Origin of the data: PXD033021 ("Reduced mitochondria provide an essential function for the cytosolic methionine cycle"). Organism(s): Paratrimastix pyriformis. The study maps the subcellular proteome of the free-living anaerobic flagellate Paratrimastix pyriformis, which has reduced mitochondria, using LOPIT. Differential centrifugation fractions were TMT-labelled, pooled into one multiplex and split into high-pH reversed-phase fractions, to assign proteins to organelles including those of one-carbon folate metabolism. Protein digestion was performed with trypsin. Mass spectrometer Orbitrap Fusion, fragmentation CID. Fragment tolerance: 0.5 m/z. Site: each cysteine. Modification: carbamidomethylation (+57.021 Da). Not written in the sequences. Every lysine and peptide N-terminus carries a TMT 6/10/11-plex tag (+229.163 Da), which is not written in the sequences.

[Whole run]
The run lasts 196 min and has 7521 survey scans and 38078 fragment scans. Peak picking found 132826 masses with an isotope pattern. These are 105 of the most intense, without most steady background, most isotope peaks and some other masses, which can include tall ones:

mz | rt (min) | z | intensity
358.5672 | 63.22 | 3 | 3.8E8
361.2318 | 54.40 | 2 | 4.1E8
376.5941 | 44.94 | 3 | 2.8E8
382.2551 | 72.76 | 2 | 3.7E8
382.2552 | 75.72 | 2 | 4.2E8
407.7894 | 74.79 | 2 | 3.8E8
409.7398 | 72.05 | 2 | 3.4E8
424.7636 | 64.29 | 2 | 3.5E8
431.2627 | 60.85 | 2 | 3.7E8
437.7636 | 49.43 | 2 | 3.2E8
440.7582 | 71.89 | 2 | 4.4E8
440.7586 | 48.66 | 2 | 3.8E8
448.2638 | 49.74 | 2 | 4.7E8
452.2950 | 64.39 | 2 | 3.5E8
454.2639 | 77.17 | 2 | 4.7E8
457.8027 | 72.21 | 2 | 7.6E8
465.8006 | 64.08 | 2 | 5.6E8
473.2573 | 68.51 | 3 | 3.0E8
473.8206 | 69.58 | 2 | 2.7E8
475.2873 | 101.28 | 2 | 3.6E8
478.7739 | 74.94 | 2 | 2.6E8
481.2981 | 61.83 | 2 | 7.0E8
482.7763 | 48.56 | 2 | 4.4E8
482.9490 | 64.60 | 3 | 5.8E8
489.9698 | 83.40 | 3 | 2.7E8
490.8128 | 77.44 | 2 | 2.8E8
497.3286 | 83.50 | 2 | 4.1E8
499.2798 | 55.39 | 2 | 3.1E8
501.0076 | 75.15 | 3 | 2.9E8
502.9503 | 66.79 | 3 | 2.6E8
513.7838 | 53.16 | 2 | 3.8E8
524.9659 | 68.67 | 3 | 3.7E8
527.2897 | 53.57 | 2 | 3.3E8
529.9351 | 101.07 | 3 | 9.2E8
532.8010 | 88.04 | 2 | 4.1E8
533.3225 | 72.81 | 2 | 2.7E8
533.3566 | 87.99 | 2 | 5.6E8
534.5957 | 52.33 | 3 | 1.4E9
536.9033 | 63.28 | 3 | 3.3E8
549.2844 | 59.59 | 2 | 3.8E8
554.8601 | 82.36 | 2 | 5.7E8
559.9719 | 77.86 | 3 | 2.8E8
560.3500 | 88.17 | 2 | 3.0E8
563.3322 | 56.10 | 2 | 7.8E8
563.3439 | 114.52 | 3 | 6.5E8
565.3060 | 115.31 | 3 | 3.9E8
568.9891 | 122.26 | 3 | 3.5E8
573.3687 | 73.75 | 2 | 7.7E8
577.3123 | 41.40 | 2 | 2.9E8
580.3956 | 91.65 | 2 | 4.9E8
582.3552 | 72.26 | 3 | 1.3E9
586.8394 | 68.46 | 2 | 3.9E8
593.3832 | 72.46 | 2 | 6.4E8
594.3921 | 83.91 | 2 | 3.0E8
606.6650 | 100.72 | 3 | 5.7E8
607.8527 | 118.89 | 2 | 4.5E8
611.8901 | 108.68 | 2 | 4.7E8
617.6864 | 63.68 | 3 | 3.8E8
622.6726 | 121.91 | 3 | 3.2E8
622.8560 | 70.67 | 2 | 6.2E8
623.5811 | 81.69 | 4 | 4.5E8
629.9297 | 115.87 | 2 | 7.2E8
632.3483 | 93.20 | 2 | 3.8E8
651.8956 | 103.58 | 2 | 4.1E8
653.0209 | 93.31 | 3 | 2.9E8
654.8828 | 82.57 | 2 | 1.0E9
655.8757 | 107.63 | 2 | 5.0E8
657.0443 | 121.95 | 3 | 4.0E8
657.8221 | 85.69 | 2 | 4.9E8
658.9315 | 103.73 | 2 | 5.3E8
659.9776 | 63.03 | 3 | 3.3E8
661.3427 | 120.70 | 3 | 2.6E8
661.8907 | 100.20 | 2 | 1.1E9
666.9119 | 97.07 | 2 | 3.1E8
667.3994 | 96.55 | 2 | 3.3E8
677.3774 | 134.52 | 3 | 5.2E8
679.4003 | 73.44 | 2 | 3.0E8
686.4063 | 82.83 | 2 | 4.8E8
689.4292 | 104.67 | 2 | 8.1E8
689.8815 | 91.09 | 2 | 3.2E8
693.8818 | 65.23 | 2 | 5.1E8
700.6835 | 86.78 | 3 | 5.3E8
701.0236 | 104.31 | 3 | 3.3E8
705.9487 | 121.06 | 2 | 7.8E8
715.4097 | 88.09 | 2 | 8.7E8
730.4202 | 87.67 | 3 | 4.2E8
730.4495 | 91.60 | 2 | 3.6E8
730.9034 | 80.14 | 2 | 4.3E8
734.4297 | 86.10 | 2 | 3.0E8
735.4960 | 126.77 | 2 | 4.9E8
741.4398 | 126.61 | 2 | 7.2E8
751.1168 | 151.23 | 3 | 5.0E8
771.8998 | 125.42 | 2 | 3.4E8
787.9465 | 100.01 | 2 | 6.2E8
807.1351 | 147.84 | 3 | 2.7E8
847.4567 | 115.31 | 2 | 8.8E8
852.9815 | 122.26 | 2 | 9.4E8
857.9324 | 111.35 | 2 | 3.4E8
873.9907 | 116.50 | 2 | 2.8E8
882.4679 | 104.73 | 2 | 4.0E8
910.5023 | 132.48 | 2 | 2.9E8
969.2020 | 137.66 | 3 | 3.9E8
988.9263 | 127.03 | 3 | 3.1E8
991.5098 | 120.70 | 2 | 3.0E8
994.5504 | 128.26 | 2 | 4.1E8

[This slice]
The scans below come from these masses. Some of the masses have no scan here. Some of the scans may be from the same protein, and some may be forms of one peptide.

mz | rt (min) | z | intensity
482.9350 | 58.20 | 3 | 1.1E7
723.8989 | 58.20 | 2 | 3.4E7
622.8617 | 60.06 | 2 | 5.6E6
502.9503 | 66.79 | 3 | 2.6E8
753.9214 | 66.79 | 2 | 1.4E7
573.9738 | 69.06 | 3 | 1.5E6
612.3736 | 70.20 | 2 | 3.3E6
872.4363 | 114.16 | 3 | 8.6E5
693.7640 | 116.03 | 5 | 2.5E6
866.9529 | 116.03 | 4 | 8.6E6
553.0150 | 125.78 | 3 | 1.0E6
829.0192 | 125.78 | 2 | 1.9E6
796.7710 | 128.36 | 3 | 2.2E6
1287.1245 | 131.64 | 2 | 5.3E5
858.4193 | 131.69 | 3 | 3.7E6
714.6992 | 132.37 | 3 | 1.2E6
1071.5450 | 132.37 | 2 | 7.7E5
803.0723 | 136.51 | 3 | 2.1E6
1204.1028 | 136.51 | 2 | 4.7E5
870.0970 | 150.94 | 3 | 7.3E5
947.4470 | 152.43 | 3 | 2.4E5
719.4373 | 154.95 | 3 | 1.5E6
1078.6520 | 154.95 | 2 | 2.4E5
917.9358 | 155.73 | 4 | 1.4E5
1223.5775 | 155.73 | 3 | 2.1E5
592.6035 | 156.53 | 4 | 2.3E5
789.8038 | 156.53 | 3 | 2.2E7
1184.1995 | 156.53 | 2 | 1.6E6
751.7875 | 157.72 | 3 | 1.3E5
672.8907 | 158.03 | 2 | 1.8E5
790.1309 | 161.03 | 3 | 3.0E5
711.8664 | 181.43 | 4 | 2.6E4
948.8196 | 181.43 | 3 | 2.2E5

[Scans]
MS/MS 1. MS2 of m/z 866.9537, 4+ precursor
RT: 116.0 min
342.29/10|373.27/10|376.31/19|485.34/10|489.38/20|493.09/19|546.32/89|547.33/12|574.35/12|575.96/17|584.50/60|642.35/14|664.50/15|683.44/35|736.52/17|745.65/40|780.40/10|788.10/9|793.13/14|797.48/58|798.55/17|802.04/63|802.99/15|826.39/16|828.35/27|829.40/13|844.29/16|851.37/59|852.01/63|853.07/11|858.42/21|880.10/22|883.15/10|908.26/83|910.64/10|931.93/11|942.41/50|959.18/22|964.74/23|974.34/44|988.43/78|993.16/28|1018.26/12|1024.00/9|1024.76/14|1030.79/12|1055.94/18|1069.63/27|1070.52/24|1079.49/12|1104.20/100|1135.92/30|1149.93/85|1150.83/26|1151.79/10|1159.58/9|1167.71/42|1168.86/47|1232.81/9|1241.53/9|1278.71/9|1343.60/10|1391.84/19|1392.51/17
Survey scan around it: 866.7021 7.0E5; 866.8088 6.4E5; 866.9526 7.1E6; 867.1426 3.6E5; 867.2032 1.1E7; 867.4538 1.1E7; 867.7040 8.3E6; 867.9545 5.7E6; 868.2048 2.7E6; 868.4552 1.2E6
Candidates:
1. ALVEADRYPGTSLVICYCPCINHGLK: confident, 99%
Fragment matches: 342.29 is y4^2 | 376.31 is y1 | 485.34 is a3 | 489.38 is y2 | 546.32 is y3 | 547.33 is y3 M+1 | 574.35 is b8^2 | 584.50 is y8^2 | 642.35 is b4 | 664.50 is y9^2 | 683.44 is y4 | 780.40 is y5-NH3 | 793.13 is b13-H2O^2 | 797.48 is y5 | 798.55 is y5 M+1 | 802.04 is b13^2 | 828.35 is b6 | 829.40 is b6 M+1 | 851.37 is b14^2 | 880.10 is y20^3 | 908.26 is b15^2 | 910.64 is y6 | 931.93 is y13^2 | 988.43 is y14^2 or b16^2 | 1030.79 is b25^3 | 1069.63 is b17^2 | 1070.52 is y7 | 1149.93 is b18^2 | 1159.58 is y18^2 | 1167.71 is y8 | 1391.84 is b22^2

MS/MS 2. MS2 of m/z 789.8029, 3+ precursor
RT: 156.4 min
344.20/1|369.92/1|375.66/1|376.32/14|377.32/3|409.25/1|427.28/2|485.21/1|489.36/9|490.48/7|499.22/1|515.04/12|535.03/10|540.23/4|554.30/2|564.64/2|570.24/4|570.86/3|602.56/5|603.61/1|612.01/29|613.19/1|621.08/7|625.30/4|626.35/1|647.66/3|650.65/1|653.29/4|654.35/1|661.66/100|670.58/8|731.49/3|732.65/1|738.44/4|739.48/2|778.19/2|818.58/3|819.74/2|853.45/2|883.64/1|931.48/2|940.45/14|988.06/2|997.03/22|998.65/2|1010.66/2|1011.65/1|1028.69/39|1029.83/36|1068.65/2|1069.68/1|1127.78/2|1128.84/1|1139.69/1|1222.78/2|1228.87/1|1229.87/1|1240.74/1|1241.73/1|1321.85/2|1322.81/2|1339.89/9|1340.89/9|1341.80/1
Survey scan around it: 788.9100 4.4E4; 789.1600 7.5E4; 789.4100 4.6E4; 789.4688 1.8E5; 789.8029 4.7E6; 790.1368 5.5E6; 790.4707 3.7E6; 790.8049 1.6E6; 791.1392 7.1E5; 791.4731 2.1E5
Candidates:
1. NPLALDSGAATVPLSELLK: confident, 99%
Fragment matches: 376.32 is y1 | 377.32 is y1 M+1 | 427.28 is b6^2 | 489.36 is y2 | 515.04 is y7^2 | 535.03 is b9^2 | 570.24 is b10^2 | 602.56 is y3 | 603.61 is y3 M+1 | 612.01 is b11-H2O^2 | 621.08 is b11^2 | 625.30 is b4 | 626.35 is b4 M+1 | 661.66 is b12-H2O^2 | 670.58 is b12^2 | 731.49 is y4 | 732.65 is y4 M+1 | 738.44 is b5 | 739.48 is b5 M+1 | 818.58 is y5 | 819.74 is y5 M+1 | 940.45 is b7 or b17^2 | 997.03 is b18^2 | 1028.69 is y7 | 1068.65 is b9 | 1069.68 is b9 M+1 | 1127.78 is y8 | 1128.84 is y8 M+1 | 1139.69 is b10 | 1339.89 is b12 | 1340.89 is b12 M+1

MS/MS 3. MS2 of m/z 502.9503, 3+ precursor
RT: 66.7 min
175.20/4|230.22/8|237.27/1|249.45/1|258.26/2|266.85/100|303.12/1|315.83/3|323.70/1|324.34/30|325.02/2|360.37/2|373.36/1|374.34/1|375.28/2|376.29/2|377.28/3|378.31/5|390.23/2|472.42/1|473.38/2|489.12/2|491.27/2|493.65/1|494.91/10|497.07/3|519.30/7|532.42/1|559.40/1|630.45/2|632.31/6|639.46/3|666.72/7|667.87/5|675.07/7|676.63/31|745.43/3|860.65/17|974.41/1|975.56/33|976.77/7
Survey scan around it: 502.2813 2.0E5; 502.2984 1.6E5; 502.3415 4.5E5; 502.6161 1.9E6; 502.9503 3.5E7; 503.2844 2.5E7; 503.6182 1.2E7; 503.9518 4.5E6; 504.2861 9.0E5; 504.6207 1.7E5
Candidates:
1. CELLDDKR: confident, 99%
Fragment matches: 175.20 is y1 | 266.85 is y2^2 | 324.34 is y3^2 or y6-H2O^3 | 494.91 is y6^2 | 497.07 is precursor-H2O^3 | 519.30 is b2 | 632.31 is b3 | 745.43 is b4 | 860.65 is b5 | 975.56 is b6

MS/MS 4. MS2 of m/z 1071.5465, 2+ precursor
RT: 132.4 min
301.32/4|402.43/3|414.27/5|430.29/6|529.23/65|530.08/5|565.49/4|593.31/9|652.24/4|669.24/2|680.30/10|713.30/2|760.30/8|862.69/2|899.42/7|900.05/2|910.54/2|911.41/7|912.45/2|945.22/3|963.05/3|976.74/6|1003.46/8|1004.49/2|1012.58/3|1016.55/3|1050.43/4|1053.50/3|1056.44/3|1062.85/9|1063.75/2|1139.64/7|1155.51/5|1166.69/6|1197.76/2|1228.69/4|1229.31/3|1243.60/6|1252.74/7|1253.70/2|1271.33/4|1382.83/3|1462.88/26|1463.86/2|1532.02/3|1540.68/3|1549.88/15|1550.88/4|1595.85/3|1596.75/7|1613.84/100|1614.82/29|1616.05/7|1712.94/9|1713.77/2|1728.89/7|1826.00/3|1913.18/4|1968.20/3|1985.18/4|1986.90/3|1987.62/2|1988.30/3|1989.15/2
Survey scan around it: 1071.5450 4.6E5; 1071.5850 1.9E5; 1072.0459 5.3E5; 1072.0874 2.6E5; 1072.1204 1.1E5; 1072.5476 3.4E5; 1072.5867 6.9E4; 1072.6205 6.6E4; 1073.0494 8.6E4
Candidates:
1. AIDPSGELNANYFQAFR: confident, 99%
Fragment matches: 301.32 is b1 | 414.27 is b2 | 529.23 is b3 | 530.08 is b3 M+1 | 713.30 is b5 | 899.42 is b7 | 1012.58 is b8 | 1016.55 is y8 | 1062.85 is precursor-H2O^2 | 1197.76 is b10 | 1243.60 is y10 | 1595.85 is y14-H2O | 1596.75 is y14-NH3 | 1613.84 is y14 | 1614.82 is y14 M+1 | 1728.89 is y15

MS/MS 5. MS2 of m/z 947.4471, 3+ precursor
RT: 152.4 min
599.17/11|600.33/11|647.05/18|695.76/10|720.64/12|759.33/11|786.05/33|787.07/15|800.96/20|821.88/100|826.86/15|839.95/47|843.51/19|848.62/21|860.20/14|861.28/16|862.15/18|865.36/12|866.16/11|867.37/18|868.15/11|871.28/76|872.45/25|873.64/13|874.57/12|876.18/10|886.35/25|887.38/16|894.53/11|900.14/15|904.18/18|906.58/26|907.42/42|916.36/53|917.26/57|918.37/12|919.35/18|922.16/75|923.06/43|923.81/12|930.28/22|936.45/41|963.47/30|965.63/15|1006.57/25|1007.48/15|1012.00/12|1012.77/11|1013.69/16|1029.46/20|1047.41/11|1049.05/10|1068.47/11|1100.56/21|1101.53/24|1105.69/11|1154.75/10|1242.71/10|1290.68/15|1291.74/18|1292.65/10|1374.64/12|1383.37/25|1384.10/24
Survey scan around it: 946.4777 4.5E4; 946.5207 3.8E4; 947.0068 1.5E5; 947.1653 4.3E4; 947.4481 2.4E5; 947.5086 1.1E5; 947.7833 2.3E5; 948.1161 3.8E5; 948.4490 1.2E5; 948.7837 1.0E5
Candidates:
1. EFVDAQGANMDYAVAIDPSGELNAN: fairly confident, 90%
Fragment matches: 786.05 is b12^2 | 871.28 is b14^2 | 906.58 is b15^2 | 916.36 is y9 | 919.35 is b6 | 963.47 is b16^2 | 1029.46 is y10 | 1047.41 is b8 | 1100.56 is y11

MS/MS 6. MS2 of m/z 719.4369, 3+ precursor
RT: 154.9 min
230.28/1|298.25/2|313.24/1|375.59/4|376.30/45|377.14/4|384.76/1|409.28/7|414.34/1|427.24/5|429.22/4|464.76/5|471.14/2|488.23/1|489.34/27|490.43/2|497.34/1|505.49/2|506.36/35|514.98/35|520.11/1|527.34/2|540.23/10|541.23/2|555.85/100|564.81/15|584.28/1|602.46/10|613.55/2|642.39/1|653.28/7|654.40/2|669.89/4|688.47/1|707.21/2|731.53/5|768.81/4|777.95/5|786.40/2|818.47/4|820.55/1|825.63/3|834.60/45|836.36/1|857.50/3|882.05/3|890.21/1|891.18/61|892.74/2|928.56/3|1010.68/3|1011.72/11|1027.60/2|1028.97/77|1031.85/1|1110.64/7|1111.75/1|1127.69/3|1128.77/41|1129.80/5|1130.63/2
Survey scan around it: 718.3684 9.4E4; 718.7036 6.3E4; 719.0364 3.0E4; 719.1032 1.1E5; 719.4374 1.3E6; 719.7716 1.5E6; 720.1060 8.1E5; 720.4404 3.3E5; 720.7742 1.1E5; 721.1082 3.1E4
Compared with scan 2, the neutral mass is about 211.10 Da lighter. The peaks in common include scan 2's y1, y2, y3, y4, y5 and y8. Moved by the same mass, divided by the ion's charge: scan 2's b9 to 857.50 (b7 here), b10 to 928.56 (b8 here), b10^2 to 464.76 (b8^2 here), b12 to 1128.77 (b10 here), b18^2 to 891.18 (b16^2 here).
Candidates:
1. LALDSGAATVPLSELLK: confident, 99%
Fragment matches: 376.30 is y1 | 377.14 is y1 M+1 | 464.76 is b8^2 | 489.34 is y2 | 490.43 is y2 M+1 | 506.36 is b9-H2O^2 | 514.98 is y7^2 or b9^2 | 564.81 is b10^2 or y8^2 | 602.46 is y3 | 669.89 is b12^2 | 731.53 is y4 | 777.95 is b14^2 | 786.40 is b6 | 818.47 is y5 | 825.63 is b15-H2O^2 | 834.60 is b15^2 | 857.50 is b7 | 882.05 is b16-H2O^2 | 891.18 is b16^2 | 928.56 is b8 | 1010.68 is y7-H2O | 1011.72 is y7-NH3 | 1127.69 is y8 | 1128.77 is b10 | 1129.80 is b10 M+1

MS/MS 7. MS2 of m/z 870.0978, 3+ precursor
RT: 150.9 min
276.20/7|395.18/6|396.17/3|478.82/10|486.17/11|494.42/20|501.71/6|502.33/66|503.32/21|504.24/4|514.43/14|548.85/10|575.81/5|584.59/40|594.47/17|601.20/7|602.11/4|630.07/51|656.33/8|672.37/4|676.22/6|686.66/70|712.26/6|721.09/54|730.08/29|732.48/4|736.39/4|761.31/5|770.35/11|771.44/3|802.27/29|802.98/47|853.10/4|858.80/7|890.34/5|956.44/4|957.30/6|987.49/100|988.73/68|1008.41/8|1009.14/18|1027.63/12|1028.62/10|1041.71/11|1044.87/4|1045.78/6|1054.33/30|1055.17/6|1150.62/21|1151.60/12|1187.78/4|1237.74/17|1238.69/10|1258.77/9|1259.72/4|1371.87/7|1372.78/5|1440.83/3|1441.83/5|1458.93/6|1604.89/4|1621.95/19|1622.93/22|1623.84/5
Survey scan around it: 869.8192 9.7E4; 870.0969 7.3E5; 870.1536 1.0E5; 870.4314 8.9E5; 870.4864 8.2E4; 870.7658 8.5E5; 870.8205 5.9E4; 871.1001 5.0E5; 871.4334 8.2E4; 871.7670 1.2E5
Candidates:
1. EALLNWACALSYPECVPETR: confident, 99%
Fragment matches: 276.20 is y2 | 478.82 is b6^2 | 494.42 is y8^2 | 502.33 is y4 | 503.32 is y4 M+1 | 514.43 is b7^2 | 575.81 is y9^2 | 594.47 is b8^2 | 630.07 is b9^2 | 656.33 is b4 | 686.66 is b10^2 | 721.09 is b11-H2O^2 | 730.08 is b11^2 | 761.31 is y6 | 890.34 is y7 | 987.49 is y8 | 1027.63 is b7 | 1054.33 is b16^2 | 1150.62 is y9 | 1151.60 is y9 M+1 | 1187.78 is b8 | 1237.74 is y10 | 1238.69 is y10 M+1 | 1258.77 is b9 | 1259.72 is b9 M+1 | 1371.87 is b10 | 1372.78 is b10 M+1 | 1440.83 is b11-H2O | 1441.83 is b11-NH3 | 1458.93 is b11 | 1604.89 is b12-NH3 | 1621.95 is b12 | 1622.93 is b12 M+1

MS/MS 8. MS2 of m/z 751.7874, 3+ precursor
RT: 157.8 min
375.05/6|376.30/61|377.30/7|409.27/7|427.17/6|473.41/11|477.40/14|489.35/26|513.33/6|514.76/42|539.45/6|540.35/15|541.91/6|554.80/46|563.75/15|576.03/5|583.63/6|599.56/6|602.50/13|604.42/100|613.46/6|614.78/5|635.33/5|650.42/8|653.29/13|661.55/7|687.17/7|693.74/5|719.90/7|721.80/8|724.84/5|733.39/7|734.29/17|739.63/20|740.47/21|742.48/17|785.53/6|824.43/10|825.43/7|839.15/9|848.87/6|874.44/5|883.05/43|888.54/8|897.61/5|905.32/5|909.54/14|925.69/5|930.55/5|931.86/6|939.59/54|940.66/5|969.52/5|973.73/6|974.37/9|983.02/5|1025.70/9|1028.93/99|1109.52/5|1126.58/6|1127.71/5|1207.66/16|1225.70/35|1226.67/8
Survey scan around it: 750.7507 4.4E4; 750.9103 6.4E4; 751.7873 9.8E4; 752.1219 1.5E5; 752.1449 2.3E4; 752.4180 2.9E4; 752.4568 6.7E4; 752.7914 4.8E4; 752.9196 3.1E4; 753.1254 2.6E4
Compared with scan 6, this peptide measures about 97.05 Da heavier. The peaks in common include scan 6's y1, y2 and y3. Shifted by that mass, divided by the ion's charge: scan 6's b8 to 1025.70 (b9 here), b8^2 to 513.33 (b9^2 here), b10 to 1225.70 (b11 here), b15^2 to 883.05 (b16^2 here), b16^2 to 939.59 (b17^2 here).
Candidates:
1. PLALDSGAATVPLSELLK: confident, 99%
Fragment matches: 376.30 is y1 | 377.30 is y1 M+1 | 489.35 is y2 | 513.33 is b9^2 | 514.76 is y7^2 | 554.80 is b10-H2O^2 | 563.75 is b10^2 | 602.50 is y3 | 604.42 is b11-H2O^2 | 613.46 is b11^2 | 650.42 is y10^2 | 739.63 is b5 | 883.05 is b16^2 | 939.59 is b17^2 | 1025.70 is b9 | 1028.93 is y7 | 1126.58 is b10 | 1207.66 is b11-H2O | 1225.70 is b11 | 1226.67 is b11 M+1

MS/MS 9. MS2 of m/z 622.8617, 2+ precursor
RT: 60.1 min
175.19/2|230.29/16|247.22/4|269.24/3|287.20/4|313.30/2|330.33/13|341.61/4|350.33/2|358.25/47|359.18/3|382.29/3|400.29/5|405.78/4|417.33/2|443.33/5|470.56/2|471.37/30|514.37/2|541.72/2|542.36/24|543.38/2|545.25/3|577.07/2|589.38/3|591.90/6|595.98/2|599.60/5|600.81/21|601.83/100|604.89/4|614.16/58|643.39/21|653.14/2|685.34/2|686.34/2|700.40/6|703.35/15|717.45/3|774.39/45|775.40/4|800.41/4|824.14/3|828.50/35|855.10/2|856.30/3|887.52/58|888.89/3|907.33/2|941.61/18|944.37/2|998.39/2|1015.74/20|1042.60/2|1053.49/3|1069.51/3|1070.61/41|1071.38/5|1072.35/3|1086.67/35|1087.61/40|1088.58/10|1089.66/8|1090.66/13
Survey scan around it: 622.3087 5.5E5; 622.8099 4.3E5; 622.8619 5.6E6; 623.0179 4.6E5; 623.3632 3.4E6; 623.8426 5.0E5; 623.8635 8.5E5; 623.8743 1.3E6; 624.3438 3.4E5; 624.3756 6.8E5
Candidates:
1. QIATGQLER: confident, 99%
Fragment matches: 175.19 is y1 | 287.20 is y2-NH3 | 330.33 is a1 | 358.25 is b1 | 359.18 is b1 M+1 | 400.29 is y3-NH3 | 417.33 is y3 | 443.33 is a2 | 471.37 is b2 | 514.37 is a3 | 542.36 is b3 | 543.38 is b3 M+1 | 545.25 is y4 | 614.16 is precursor-H2O^2 | 643.39 is b4 | 685.34 is y6-H2O | 686.34 is y6-NH3 | 700.40 is b5 | 703.35 is y6 | 774.39 is y7 | 775.40 is y7 M+1 | 828.50 is b6 | 887.52 is y8 | 941.61 is b7 | 1042.60 is a8 | 1053.49 is b8-NH3 | 1070.61 is b8

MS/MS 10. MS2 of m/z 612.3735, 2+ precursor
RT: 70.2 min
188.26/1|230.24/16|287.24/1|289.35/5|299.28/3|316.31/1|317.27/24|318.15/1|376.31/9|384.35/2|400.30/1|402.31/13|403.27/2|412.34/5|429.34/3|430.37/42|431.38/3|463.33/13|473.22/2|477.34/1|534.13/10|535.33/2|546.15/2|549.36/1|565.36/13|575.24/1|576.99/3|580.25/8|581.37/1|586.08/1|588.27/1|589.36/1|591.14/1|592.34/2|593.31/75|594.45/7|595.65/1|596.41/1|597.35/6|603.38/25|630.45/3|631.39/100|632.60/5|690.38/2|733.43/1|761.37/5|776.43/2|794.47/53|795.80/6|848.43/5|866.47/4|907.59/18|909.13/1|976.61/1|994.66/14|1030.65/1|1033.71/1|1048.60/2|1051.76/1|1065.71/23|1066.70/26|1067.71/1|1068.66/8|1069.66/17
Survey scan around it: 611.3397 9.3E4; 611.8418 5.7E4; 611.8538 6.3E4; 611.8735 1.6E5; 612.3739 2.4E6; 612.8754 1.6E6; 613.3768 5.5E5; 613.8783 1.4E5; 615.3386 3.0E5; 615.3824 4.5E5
Candidates:
1. SIYPASK: confident, 99%
Fragment matches: 289.35 is a1 | 317.27 is b1 | 376.31 is y1 | 402.31 is a2 | 412.34 is b2-H2O | 430.37 is b2 | 431.38 is b2 M+1 | 463.33 is y2 | 565.36 is a3 | 593.31 is b3 | 594.45 is b3 M+1 | 603.38 is precursor-H2O^2 | 631.39 is y4 | 761.37 is b5 | 794.47 is y5 | 848.43 is b6 | 907.59 is y6

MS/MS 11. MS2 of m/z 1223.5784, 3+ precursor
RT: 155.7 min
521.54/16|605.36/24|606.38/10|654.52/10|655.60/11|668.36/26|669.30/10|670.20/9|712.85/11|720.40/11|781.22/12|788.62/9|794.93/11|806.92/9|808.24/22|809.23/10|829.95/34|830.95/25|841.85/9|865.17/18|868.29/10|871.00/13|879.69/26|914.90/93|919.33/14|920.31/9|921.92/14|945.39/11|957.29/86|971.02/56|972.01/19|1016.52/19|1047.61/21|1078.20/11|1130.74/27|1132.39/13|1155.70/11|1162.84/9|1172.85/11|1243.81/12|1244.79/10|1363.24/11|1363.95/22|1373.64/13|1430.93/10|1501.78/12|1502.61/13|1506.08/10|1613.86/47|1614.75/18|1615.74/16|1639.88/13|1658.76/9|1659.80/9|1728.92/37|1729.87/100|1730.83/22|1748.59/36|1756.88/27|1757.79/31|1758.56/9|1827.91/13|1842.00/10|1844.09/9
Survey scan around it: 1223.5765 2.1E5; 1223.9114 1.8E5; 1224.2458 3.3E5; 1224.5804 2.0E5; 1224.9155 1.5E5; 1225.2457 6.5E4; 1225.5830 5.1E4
Compared with scan 4, this peptide measures about 1526.63 Da heavier. Shared peaks include that scan's y8, y10, y14 and y15. Shifted by that mass: that scan's b1 to 1827.91 (b15 here).
Candidates:
1. EFVDAQGANM(+15.99)DYAVAIDPSGELNANYFQAFR: confident, 99%
Fragment matches: 521.54 is y4 | 605.36 is b3 | 606.38 is b3 M+1 | 668.36 is y5 | 669.30 is y5 M+1 | 720.40 is b4 | 865.17 is y15^2 | 914.90 is b15^2 | 921.92 is y16^2 | 945.39 is y7 | 957.29 is y17^2 | 971.02 is b16^2 | 1016.52 is y8 | 1047.61 is b8 | 1130.74 is y9 | 1243.81 is y10 | 1244.79 is y10 M+1 | 1613.86 is y14 | 1614.75 is y14 M+1 | 1639.88 is b13-H2O | 1728.92 is y15 | 1756.88 is b14 | 1757.79 is b14 M+1 | 1827.91 is b15 | 1842.00 is y16

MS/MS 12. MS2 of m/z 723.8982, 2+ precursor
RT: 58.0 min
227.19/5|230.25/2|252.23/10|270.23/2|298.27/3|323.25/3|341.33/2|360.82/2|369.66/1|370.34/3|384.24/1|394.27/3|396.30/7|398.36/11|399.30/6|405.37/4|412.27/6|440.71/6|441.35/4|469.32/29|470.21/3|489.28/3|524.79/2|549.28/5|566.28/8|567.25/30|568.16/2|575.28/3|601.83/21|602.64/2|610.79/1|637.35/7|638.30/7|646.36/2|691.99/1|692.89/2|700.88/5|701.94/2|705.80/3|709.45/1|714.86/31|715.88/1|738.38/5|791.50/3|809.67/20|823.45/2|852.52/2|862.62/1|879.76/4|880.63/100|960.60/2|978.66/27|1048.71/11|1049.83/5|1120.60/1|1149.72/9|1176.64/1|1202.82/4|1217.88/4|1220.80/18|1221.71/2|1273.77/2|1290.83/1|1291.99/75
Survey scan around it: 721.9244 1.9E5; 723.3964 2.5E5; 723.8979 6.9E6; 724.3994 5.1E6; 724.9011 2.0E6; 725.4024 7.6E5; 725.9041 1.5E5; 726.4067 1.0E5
Candidates:
1. PAAPATAAPATAAH: confident, 99%
Fragment matches: 227.19 is y2 | 298.27 is y3 | 370.34 is a2 | 398.36 is b2 | 469.32 is b3 | 566.28 is b4 | 567.25 is y6 | 568.16 is y6 M+1 | 637.35 is b5 | 714.86 is precursor-H2O^2 | 738.38 is b6 | 791.50 is b7-H2O | 809.67 is b7 | 862.62 is b8-H2O | 880.63 is b8 | 978.66 is y11 | 1048.71 is b10 | 1049.83 is b10 M+1 | 1149.72 is b11 | 1202.82 is b12-H2O | 1220.80 is b12 | 1221.71 is b12 M+1 | 1273.77 is b13-H2O | 1291.99 is b13

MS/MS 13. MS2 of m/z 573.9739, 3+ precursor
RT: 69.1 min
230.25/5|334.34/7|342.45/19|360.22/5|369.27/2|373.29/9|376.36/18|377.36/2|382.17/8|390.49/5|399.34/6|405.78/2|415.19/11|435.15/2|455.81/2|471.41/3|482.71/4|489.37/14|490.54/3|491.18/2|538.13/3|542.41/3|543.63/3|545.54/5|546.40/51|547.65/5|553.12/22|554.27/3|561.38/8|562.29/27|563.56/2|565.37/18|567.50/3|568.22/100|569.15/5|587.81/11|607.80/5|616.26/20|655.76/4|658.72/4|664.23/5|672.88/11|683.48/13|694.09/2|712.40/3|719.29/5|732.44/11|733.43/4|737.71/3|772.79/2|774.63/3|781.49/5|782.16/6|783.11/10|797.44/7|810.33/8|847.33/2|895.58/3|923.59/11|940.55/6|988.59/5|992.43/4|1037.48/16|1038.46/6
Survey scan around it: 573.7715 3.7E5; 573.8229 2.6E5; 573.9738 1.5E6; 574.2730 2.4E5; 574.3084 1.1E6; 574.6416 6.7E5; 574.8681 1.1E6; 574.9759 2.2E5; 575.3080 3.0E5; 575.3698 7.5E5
Compared with scan 1, this peptide measures about 1744.89 Da lighter. Recurring here: that scan's y1, y2, y3, y4, y4^2 and y5.
Candidates:
1. YCPCINHGLK: confident, 99%
Fragment matches: 342.45 is y4^2 | 376.36 is y1 | 377.36 is y1 M+1 | 399.34 is y5^2 | 455.81 is y6^2 | 489.37 is y2 | 490.54 is y2 M+1 | 546.40 is y3 | 568.22 is precursor-H2O^3 | 587.81 is b7^2 | 616.26 is b8^2 | 672.88 is b9^2 | 683.48 is y4 | 797.44 is y5 | 810.33 is b4 | 1037.48 is b6 | 1038.46 is b6 M+1

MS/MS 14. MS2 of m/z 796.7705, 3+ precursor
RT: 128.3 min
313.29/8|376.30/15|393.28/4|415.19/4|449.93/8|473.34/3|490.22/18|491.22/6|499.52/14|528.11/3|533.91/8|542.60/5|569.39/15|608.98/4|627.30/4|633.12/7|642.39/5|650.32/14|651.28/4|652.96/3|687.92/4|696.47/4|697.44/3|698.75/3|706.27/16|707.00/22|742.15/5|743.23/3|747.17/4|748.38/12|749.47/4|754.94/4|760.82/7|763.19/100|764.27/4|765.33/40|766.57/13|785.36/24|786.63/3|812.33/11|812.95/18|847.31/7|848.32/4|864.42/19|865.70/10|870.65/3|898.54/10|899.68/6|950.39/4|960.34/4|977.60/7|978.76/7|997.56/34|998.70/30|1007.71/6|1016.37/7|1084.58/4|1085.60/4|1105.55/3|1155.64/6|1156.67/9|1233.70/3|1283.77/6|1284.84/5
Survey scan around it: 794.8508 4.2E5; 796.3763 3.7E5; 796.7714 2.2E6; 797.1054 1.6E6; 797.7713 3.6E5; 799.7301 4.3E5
Candidates:
1. AGLANELVSAQQLVDCNK: confident, 99%
Fragment matches: 376.30 is y1 | 449.93 is b7^2 | 473.34 is y2-NH3 | 490.22 is y2 | 491.22 is y2 M+1 | 499.52 is b8^2 | 533.91 is b9-H2O^2 | 569.39 is b10-H2O^2 | 642.39 is b11^2 | 650.32 is y3 | 651.28 is y3 M+1 | 652.96 is y9^2 | 696.47 is y10^2 | 706.27 is b12^2 | 748.38 is y4-NH3 | 749.47 is y4-NH3 M+1 | 763.19 is b13^2 | 765.33 is y4 | 785.36 is b6 | 812.95 is b14^2 | 864.42 is y5 | 898.54 is b7 | 899.68 is b7 M+1 | 977.60 is y6 | 997.56 is b8 | 1084.58 is b9 | 1105.55 is y7 | 1155.64 is b10 | 1233.70 is y8 | 1283.77 is b11 | 1284.84 is b11 M+1

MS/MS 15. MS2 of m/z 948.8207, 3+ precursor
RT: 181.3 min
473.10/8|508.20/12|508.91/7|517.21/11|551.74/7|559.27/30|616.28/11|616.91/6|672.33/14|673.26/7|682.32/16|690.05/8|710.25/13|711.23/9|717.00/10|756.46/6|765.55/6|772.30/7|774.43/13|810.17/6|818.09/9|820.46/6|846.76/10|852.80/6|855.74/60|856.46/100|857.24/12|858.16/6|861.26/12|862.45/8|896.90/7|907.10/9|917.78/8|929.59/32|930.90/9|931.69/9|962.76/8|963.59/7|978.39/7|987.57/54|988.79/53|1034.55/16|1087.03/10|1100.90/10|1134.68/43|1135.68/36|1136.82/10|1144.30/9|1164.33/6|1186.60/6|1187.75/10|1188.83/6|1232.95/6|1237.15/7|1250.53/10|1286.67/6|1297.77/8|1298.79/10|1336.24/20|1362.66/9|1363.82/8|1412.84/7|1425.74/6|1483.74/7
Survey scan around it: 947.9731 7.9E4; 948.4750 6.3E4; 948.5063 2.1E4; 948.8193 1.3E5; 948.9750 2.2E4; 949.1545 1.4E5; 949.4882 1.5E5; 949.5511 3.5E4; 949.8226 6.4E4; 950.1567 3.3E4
Candidates:
1. GGDETTATASELGQYFPAFLWVVR: fairly confident, 90%
Fragment matches: 517.21 is b9^2 | 559.27 is y4 | 672.33 is y5 | 673.26 is y5 M+1 | 682.32 is b12^2 | 710.25 is b13^2 | 772.30 is b6-H2O | 774.43 is b14^2 | 846.76 is b15-H2O^2 | 855.74 is b15^2 | 861.26 is b7 | 862.45 is b7 M+1 | 929.59 is b16^2 | 987.57 is y8 | 1087.03 is b19^2 | 1134.68 is y9 | 1135.68 is y9 M+1 | 1297.77 is y10 | 1362.66 is b12 | 1363.82 is b12 M+1 | 1425.74 is y11

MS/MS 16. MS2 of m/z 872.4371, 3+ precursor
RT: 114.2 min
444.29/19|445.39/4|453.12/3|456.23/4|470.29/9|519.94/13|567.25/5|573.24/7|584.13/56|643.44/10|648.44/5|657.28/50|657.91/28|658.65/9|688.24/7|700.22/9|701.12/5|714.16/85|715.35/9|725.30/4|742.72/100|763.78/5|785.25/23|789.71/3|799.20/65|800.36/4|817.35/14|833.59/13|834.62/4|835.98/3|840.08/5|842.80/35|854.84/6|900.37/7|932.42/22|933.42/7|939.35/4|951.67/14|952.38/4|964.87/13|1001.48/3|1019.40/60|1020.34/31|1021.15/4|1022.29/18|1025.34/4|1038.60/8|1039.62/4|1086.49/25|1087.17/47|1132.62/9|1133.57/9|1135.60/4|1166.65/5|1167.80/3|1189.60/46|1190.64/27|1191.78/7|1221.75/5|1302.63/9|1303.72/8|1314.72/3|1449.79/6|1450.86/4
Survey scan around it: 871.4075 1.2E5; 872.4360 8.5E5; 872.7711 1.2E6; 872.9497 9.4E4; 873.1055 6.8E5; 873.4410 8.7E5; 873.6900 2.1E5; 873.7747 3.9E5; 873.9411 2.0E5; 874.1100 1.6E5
Candidates:
1. AHEFPQVQFLGISDEDEPTAR: confident, 99%
Fragment matches: 444.29 is y4 | 445.39 is y4 M+1 | 470.29 is b6^2 | 519.94 is b7^2 | 573.24 is y5 | 584.13 is b8^2 | 657.28 is b9^2 | 688.24 is y6 | 714.16 is b10^2 | 725.30 is y13^2 | 742.72 is b11^2 | 799.20 is b12^2 | 817.35 is y7 | 833.59 is b13-H2O^2 | 842.80 is b13^2 | 932.42 is y8 | 933.42 is y8 M+1 | 939.35 is b6 | 951.67 is y17^2 | 964.87 is b15^2 | 1001.48 is y9-H2O | 1019.40 is y9 | 1020.34 is y9 M+1 | 1022.29 is b16^2 | 1038.60 is b7 | 1039.62 is b7 M+1 | 1086.49 is b17^2 | 1132.62 is y10 | 1166.65 is b8 | 1167.80 is b8 M+1 | 1189.60 is y11 | 1190.64 is y11 M+1 | 1302.63 is y12 | 1303.72 is y12 M+1 | 1449.79 is y13 | 1450.86 is y13 M+1

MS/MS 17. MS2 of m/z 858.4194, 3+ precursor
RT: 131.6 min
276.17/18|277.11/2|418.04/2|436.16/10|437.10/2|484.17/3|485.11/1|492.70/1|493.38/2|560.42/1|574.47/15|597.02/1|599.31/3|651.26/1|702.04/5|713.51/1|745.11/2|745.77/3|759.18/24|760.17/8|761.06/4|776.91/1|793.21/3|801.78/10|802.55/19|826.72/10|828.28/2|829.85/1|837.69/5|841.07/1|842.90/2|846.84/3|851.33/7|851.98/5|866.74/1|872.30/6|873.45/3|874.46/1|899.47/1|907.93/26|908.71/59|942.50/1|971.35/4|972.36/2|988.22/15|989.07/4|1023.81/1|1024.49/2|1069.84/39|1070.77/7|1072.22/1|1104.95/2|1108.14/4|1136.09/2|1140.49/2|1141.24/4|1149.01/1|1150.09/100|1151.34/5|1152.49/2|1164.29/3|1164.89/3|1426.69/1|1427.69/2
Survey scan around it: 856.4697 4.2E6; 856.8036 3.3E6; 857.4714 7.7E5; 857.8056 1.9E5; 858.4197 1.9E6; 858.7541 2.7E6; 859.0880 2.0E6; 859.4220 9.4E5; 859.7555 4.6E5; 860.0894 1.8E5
Relative to scan 1, the neutral mass is about 891.55 Da lighter. Shared peaks include that scan's b8^2, b13^2, b14^2, b15^2 and b17^2. Shifted by that mass: that scan's y8 to 276.17 (y2 here).
Candidates:
1. ALVEADRYPGTSLVICYCPC: confident, 99%
Fragment matches: 276.17 is y2 | 418.04 is y3-H2O | 436.16 is y3 | 437.10 is y3 M+1 | 574.47 is b8^2 | 599.31 is y4 | 702.04 is b11^2 | 759.18 is y5 | 760.17 is y5 M+1 | 801.78 is b13^2 | 851.33 is b14^2 | 872.30 is y6 | 907.93 is b15^2 | 971.35 is y7 | 972.36 is y7 M+1 | 988.22 is b16^2 | 1069.84 is b17^2

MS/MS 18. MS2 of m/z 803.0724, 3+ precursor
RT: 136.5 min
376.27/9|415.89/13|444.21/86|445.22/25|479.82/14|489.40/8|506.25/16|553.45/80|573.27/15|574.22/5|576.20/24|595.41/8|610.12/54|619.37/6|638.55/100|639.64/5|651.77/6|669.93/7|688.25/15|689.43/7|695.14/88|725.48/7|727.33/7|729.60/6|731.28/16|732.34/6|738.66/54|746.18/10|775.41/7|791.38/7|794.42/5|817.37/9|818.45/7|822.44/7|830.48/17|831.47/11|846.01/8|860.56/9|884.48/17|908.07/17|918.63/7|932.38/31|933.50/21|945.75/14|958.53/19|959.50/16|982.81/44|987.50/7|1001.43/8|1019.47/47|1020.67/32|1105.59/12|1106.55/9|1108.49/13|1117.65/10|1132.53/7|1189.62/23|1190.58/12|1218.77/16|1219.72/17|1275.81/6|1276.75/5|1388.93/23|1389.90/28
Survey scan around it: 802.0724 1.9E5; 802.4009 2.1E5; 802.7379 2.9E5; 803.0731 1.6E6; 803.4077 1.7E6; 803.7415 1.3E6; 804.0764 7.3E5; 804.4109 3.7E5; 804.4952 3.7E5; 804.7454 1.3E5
Relative to scan 16, this peptide measures about 208.09 Da lighter. Shared peaks include that scan's y5, y6, y7, y8, y9, y10, y11 and y13^2. Shifted by that mass, divided by the ion's charge: scan 16's b6 to 731.28 (b4 here), b7 to 830.48 (b5 here), b7^2 to 415.89 (b5^2 here), b8 to 958.53 (b6 here), b8^2 to 479.82 (b6^2 here).
Candidates:
1. EFPQVQFLGISDEDEPTAR: confident, 99%
Fragment matches: 415.89 is b5^2 | 444.21 is y4 | 445.22 is y4 M+1 | 479.82 is b6^2 | 506.25 is b2 | 553.45 is b7^2 | 573.27 is y5 | 574.22 is y5 M+1 | 595.41 is y11^2 | 610.12 is b8^2 | 638.55 is b9^2 | 651.77 is y12^2 | 688.25 is y6 | 689.43 is y6 M+1 | 695.14 is b10^2 | 725.48 is y13^2 | 729.60 is b11-H2O^2 | 731.28 is b4 | 732.34 is b4 M+1 | 738.66 is b11^2 | 817.37 is y7 | 830.48 is b5 | 831.47 is b5 M+1 | 860.56 is b13^2 | 932.38 is y8 | 933.50 is y8 M+1 | 958.53 is b6 | 982.81 is b15^2 | 1001.43 is y9-H2O | 1019.47 is y9 | 1020.67 is y9 M+1 | 1105.59 is b7 | 1106.55 is b7 M+1 | 1132.53 is y10 | 1189.62 is y11 | 1190.58 is y11 M+1 | 1218.77 is b8 | 1275.81 is b9 | 1276.75 is b9 M+1 | 1388.93 is b10

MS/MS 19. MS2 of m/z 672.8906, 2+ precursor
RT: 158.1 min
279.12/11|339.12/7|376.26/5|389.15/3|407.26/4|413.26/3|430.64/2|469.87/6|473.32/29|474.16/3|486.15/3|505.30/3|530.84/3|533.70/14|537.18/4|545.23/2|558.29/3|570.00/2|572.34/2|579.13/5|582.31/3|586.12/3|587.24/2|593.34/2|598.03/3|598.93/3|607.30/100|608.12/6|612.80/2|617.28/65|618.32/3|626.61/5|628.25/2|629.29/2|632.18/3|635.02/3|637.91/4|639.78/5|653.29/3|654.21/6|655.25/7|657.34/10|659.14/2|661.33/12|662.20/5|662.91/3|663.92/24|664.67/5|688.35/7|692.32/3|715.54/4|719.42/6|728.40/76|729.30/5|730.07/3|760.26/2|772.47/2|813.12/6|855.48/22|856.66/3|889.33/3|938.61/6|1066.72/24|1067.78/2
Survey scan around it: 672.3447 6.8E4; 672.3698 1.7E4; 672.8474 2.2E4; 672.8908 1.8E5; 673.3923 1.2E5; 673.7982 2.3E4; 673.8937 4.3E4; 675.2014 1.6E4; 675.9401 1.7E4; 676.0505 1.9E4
Candidates:
1. IGDAAAPIQFL: confident, 99%
Fragment matches: 279.12 is y2 | 389.15 is y3-H2O | 407.26 is y3 | 558.29 is a4 | 617.28 is y5 | 618.32 is y5 M+1 | 657.34 is b5 | 663.92 is precursor-H2O^2 | 688.35 is y6 | 728.40 is b6 | 729.30 is b6 M+1 | 938.61 is b8 | 1066.72 is b9 | 1067.78 is b9 M+1

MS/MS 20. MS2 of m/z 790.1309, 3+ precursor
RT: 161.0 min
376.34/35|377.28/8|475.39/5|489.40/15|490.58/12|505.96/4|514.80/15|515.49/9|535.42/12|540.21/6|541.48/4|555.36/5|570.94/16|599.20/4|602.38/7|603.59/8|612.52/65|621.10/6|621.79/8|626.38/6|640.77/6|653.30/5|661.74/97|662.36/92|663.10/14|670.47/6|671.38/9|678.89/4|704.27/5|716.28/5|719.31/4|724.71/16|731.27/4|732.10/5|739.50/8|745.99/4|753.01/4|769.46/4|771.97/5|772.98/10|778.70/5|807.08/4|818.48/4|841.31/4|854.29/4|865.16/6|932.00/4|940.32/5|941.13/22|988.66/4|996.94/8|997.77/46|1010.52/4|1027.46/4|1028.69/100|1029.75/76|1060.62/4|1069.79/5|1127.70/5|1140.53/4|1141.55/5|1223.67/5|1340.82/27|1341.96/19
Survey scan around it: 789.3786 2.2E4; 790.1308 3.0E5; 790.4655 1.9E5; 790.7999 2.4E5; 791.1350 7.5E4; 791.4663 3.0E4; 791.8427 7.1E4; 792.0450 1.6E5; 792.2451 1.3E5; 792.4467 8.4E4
Against scan 2, this peptide measures about 0.98 Da heavier. The peaks in common include scan 2's b18^2, y1, y2, y3, y5, y7, y7^2 and y8.
Candidates:
1. N(+0.98)PLALDSGAATVPLSELLK: fairly confident, 90%
Fragment matches: 376.34 is y1 | 377.28 is y1 M+1 | 489.40 is y2 | 514.80 is y7^2 | 535.42 is b9^2 | 555.36 is b3 | 570.94 is b10^2 | 602.38 is y3 | 612.52 is b11-H2O^2 | 626.38 is b4 | 661.74 is b12-H2O^2 | 739.50 is b5 | 818.48 is y5 | 996.94 is b18^2 | 1028.69 is y7 | 1029.75 is y7 M+1 | 1127.70 is y8 | 1223.67 is b11-H2O | 1340.82 is b12 | 1341.96 is b12 M+1

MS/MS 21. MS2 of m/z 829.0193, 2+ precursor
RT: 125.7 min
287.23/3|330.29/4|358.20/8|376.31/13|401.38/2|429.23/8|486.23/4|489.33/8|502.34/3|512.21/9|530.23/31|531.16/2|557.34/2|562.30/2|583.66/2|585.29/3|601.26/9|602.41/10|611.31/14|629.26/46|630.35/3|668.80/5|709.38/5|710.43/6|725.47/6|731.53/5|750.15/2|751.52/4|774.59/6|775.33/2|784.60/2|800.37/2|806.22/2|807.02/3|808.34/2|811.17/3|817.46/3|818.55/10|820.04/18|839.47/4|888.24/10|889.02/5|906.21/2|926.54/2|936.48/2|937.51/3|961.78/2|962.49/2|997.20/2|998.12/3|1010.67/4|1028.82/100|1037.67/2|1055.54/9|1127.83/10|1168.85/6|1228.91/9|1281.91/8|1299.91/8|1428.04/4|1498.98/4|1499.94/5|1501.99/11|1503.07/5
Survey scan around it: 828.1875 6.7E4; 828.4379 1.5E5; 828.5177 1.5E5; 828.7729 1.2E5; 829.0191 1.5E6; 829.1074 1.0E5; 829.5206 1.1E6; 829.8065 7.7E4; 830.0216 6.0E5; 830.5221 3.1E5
Compared with scan 6, the neutral mass is about 499.26 Da lighter. The peaks in common include that scan's y1, y2, y3, y4, y5 and y8. Moved by the same mass: that scan's b6 to 287.23 (b1 here), b7 to 358.20 (b2 here), b8 to 429.23 (b3 here), b10 to 629.26 (b5 here).
Candidates:
1. GAATVPLSELLK: confident, 99%
Fragment matches: 287.23 is b1 | 330.29 is a2 | 358.20 is b2 | 376.31 is y1 | 401.38 is a3 | 429.23 is b3 | 489.33 is y2 | 502.34 is a4 | 512.21 is b4-H2O | 530.23 is b4 | 531.16 is b4 M+1 | 601.26 is a5 | 602.41 is y3 | 611.31 is b5-H2O | 629.26 is b5 | 630.35 is b5 M+1 | 731.53 is y4 | 818.55 is y5 | 820.04 is precursor-H2O^2 | 839.47 is b7 | 926.54 is b8 | 1010.67 is y7-H2O | 1028.82 is y7 | 1037.67 is b9-H2O | 1055.54 is b9 | 1127.83 is y8 | 1168.85 is b10 | 1228.91 is y9 | 1281.91 is b11 or y10-H2O | 1299.91 is y10

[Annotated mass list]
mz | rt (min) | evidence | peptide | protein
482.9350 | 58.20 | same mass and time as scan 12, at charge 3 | PAAPATAAPATAAH | Pyruvate:ferredoxin oxidoreductase (A0ABQ8U3Y7)
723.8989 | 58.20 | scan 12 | PAAPATAAPATAAH | Pyruvate:ferredoxin oxidoreductase (A0ABQ8U3Y7)
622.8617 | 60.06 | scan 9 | QIATGQLER | Guanylate-binding protein 2 (A0ABQ8ULM7)
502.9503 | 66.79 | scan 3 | CELLDDKR | 40S ribosomal protein S28 (A0ABQ8UGA9)
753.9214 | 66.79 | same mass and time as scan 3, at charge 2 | CELLDDKR | 40S ribosomal protein S28 (A0ABQ8UGA9)
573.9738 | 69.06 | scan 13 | YCPCINHGLK | Pyruvate:ferredoxin oxidoreductase (A0ABQ8U3Y7)
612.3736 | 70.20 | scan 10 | SIYPASK | Cathepsin B2 cysteine protease (A0ABQ8UC18)
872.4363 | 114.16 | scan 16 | AHEFPQVQFLGISDEDEPTAR | Thiol-disulfide oxidoreductase ResA (A0ABQ8UI44)
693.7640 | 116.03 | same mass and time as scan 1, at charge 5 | ALVEADRYPGTSLVICYCPCINHGLK | Pyruvate:ferredoxin oxidoreductase (A0ABQ8U3Y7)
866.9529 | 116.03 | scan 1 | ALVEADRYPGTSLVICYCPCINHGLK | Pyruvate:ferredoxin oxidoreductase (A0ABQ8U3Y7)
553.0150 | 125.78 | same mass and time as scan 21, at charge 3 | GAATVPLSELLK | Pyruvate:ferredoxin oxidoreductase (A0ABQ8U3Y7)
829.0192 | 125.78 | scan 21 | GAATVPLSELLK | Pyruvate:ferredoxin oxidoreductase (A0ABQ8U3Y7)
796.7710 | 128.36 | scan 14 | AGLANELVSAQQLVDCNK | Cathepsin B2 cysteine protease (A0ABQ8UC18)
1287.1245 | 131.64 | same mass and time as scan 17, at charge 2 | ALVEADRYPGTSLVICYCPC | Pyruvate:ferredoxin oxidoreductase (A0ABQ8U3Y7)
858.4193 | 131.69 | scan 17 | ALVEADRYPGTSLVICYCPC | Pyruvate:ferredoxin oxidoreductase (A0ABQ8U3Y7)
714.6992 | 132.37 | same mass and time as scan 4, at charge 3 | AIDPSGELNANYFQAFR | Thiol-disulfide oxidoreductase ResA (A0ABQ8UI44)
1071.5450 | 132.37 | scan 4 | AIDPSGELNANYFQAFR | Thiol-disulfide oxidoreductase ResA (A0ABQ8UI44)
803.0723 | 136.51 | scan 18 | EFPQVQFLGISDEDEPTAR | Thiol-disulfide oxidoreductase ResA (A0ABQ8UI44)
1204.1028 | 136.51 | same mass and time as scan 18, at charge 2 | EFPQVQFLGISDEDEPTAR | Thiol-disulfide oxidoreductase ResA (A0ABQ8UI44)
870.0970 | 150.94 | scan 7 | EALLNWACALSYPECVPETR | Cathepsin B2 cysteine protease (A0ABQ8UC18)
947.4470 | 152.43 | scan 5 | EFVDAQGANMDYAVAIDPSGELNAN | Thiol-disulfide oxidoreductase ResA (A0ABQ8UI44)
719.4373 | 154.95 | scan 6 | LALDSGAATVPLSELLK | Pyruvate:ferredoxin oxidoreductase (A0ABQ8U3Y7)
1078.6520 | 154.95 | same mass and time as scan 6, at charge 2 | LALDSGAATVPLSELLK | Pyruvate:ferredoxin oxidoreductase (A0ABQ8U3Y7)
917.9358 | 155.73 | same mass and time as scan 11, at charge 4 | EFVDAQGANM(+15.99)DYAVAIDPSGELNANYFQAFR | Thiol-disulfide oxidoreductase ResA (A0ABQ8UI44)
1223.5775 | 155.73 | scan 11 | EFVDAQGANM(+15.99)DYAVAIDPSGELNANYFQAFR | Thiol-disulfide oxidoreductase ResA (A0ABQ8UI44)
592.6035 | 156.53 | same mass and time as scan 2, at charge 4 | NPLALDSGAATVPLSELLK | Pyruvate:ferredoxin oxidoreductase (A0ABQ8U3Y7)
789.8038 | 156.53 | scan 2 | NPLALDSGAATVPLSELLK | Pyruvate:ferredoxin oxidoreductase (A0ABQ8U3Y7)
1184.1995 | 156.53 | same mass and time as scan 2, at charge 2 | NPLALDSGAATVPLSELLK | Pyruvate:ferredoxin oxidoreductase (A0ABQ8U3Y7)
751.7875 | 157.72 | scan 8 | PLALDSGAATVPLSELLK | Pyruvate:ferredoxin oxidoreductase (A0ABQ8U3Y7)
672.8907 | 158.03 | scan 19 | IGDAAAPIQFL | Thiol-disulfide oxidoreductase ResA (A0ABQ8UI44)
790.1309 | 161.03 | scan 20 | N(+0.98)PLALDSGAATVPLSELLK | Pyruvate:ferredoxin oxidoreductase (A0ABQ8U3Y7)
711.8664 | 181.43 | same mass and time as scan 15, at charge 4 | GGDETTATASELGQYFPAFLWVVR | Guanylate-binding protein 2 (A0ABQ8ULM7)
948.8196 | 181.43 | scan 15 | GGDETTATASELGQYFPAFLWVVR | Guanylate-binding protein 2 (A0ABQ8ULM7)

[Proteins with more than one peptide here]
- Scans 1, 2, 6, 8, 12, 13, 17, 20 and 21: 8 peptides of Pyruvate:ferredoxin oxidoreductase (PAPYR_13313, A0ABQ8U3Y7). These scans cover residues 26-51, 85-103 and 149-162 of its 162 residues.
- Scans 4, 5, 11, 16, 18 and 19: 6 peptides of Thiol-disulfide oxidoreductase ResA (PAPYR_5178, A0ABQ8UI44). These scans cover residues 8-18 and 57-108 of its 147 residues.
- Scans 7, 10 and 14: 3 peptides of Cathepsin B2 cysteine protease (PAPYR_7845, A0ABQ8UC18). These scans cover residues 79-85, 115-132 and 528-547 of its 677 residues.
- Scans 9 and 15: 2 peptides of Guanylate-binding protein 2 (PAPYR_4649, A0ABQ8ULM7). These scans cover residues 179-202 and 547-555 of its 611 residues.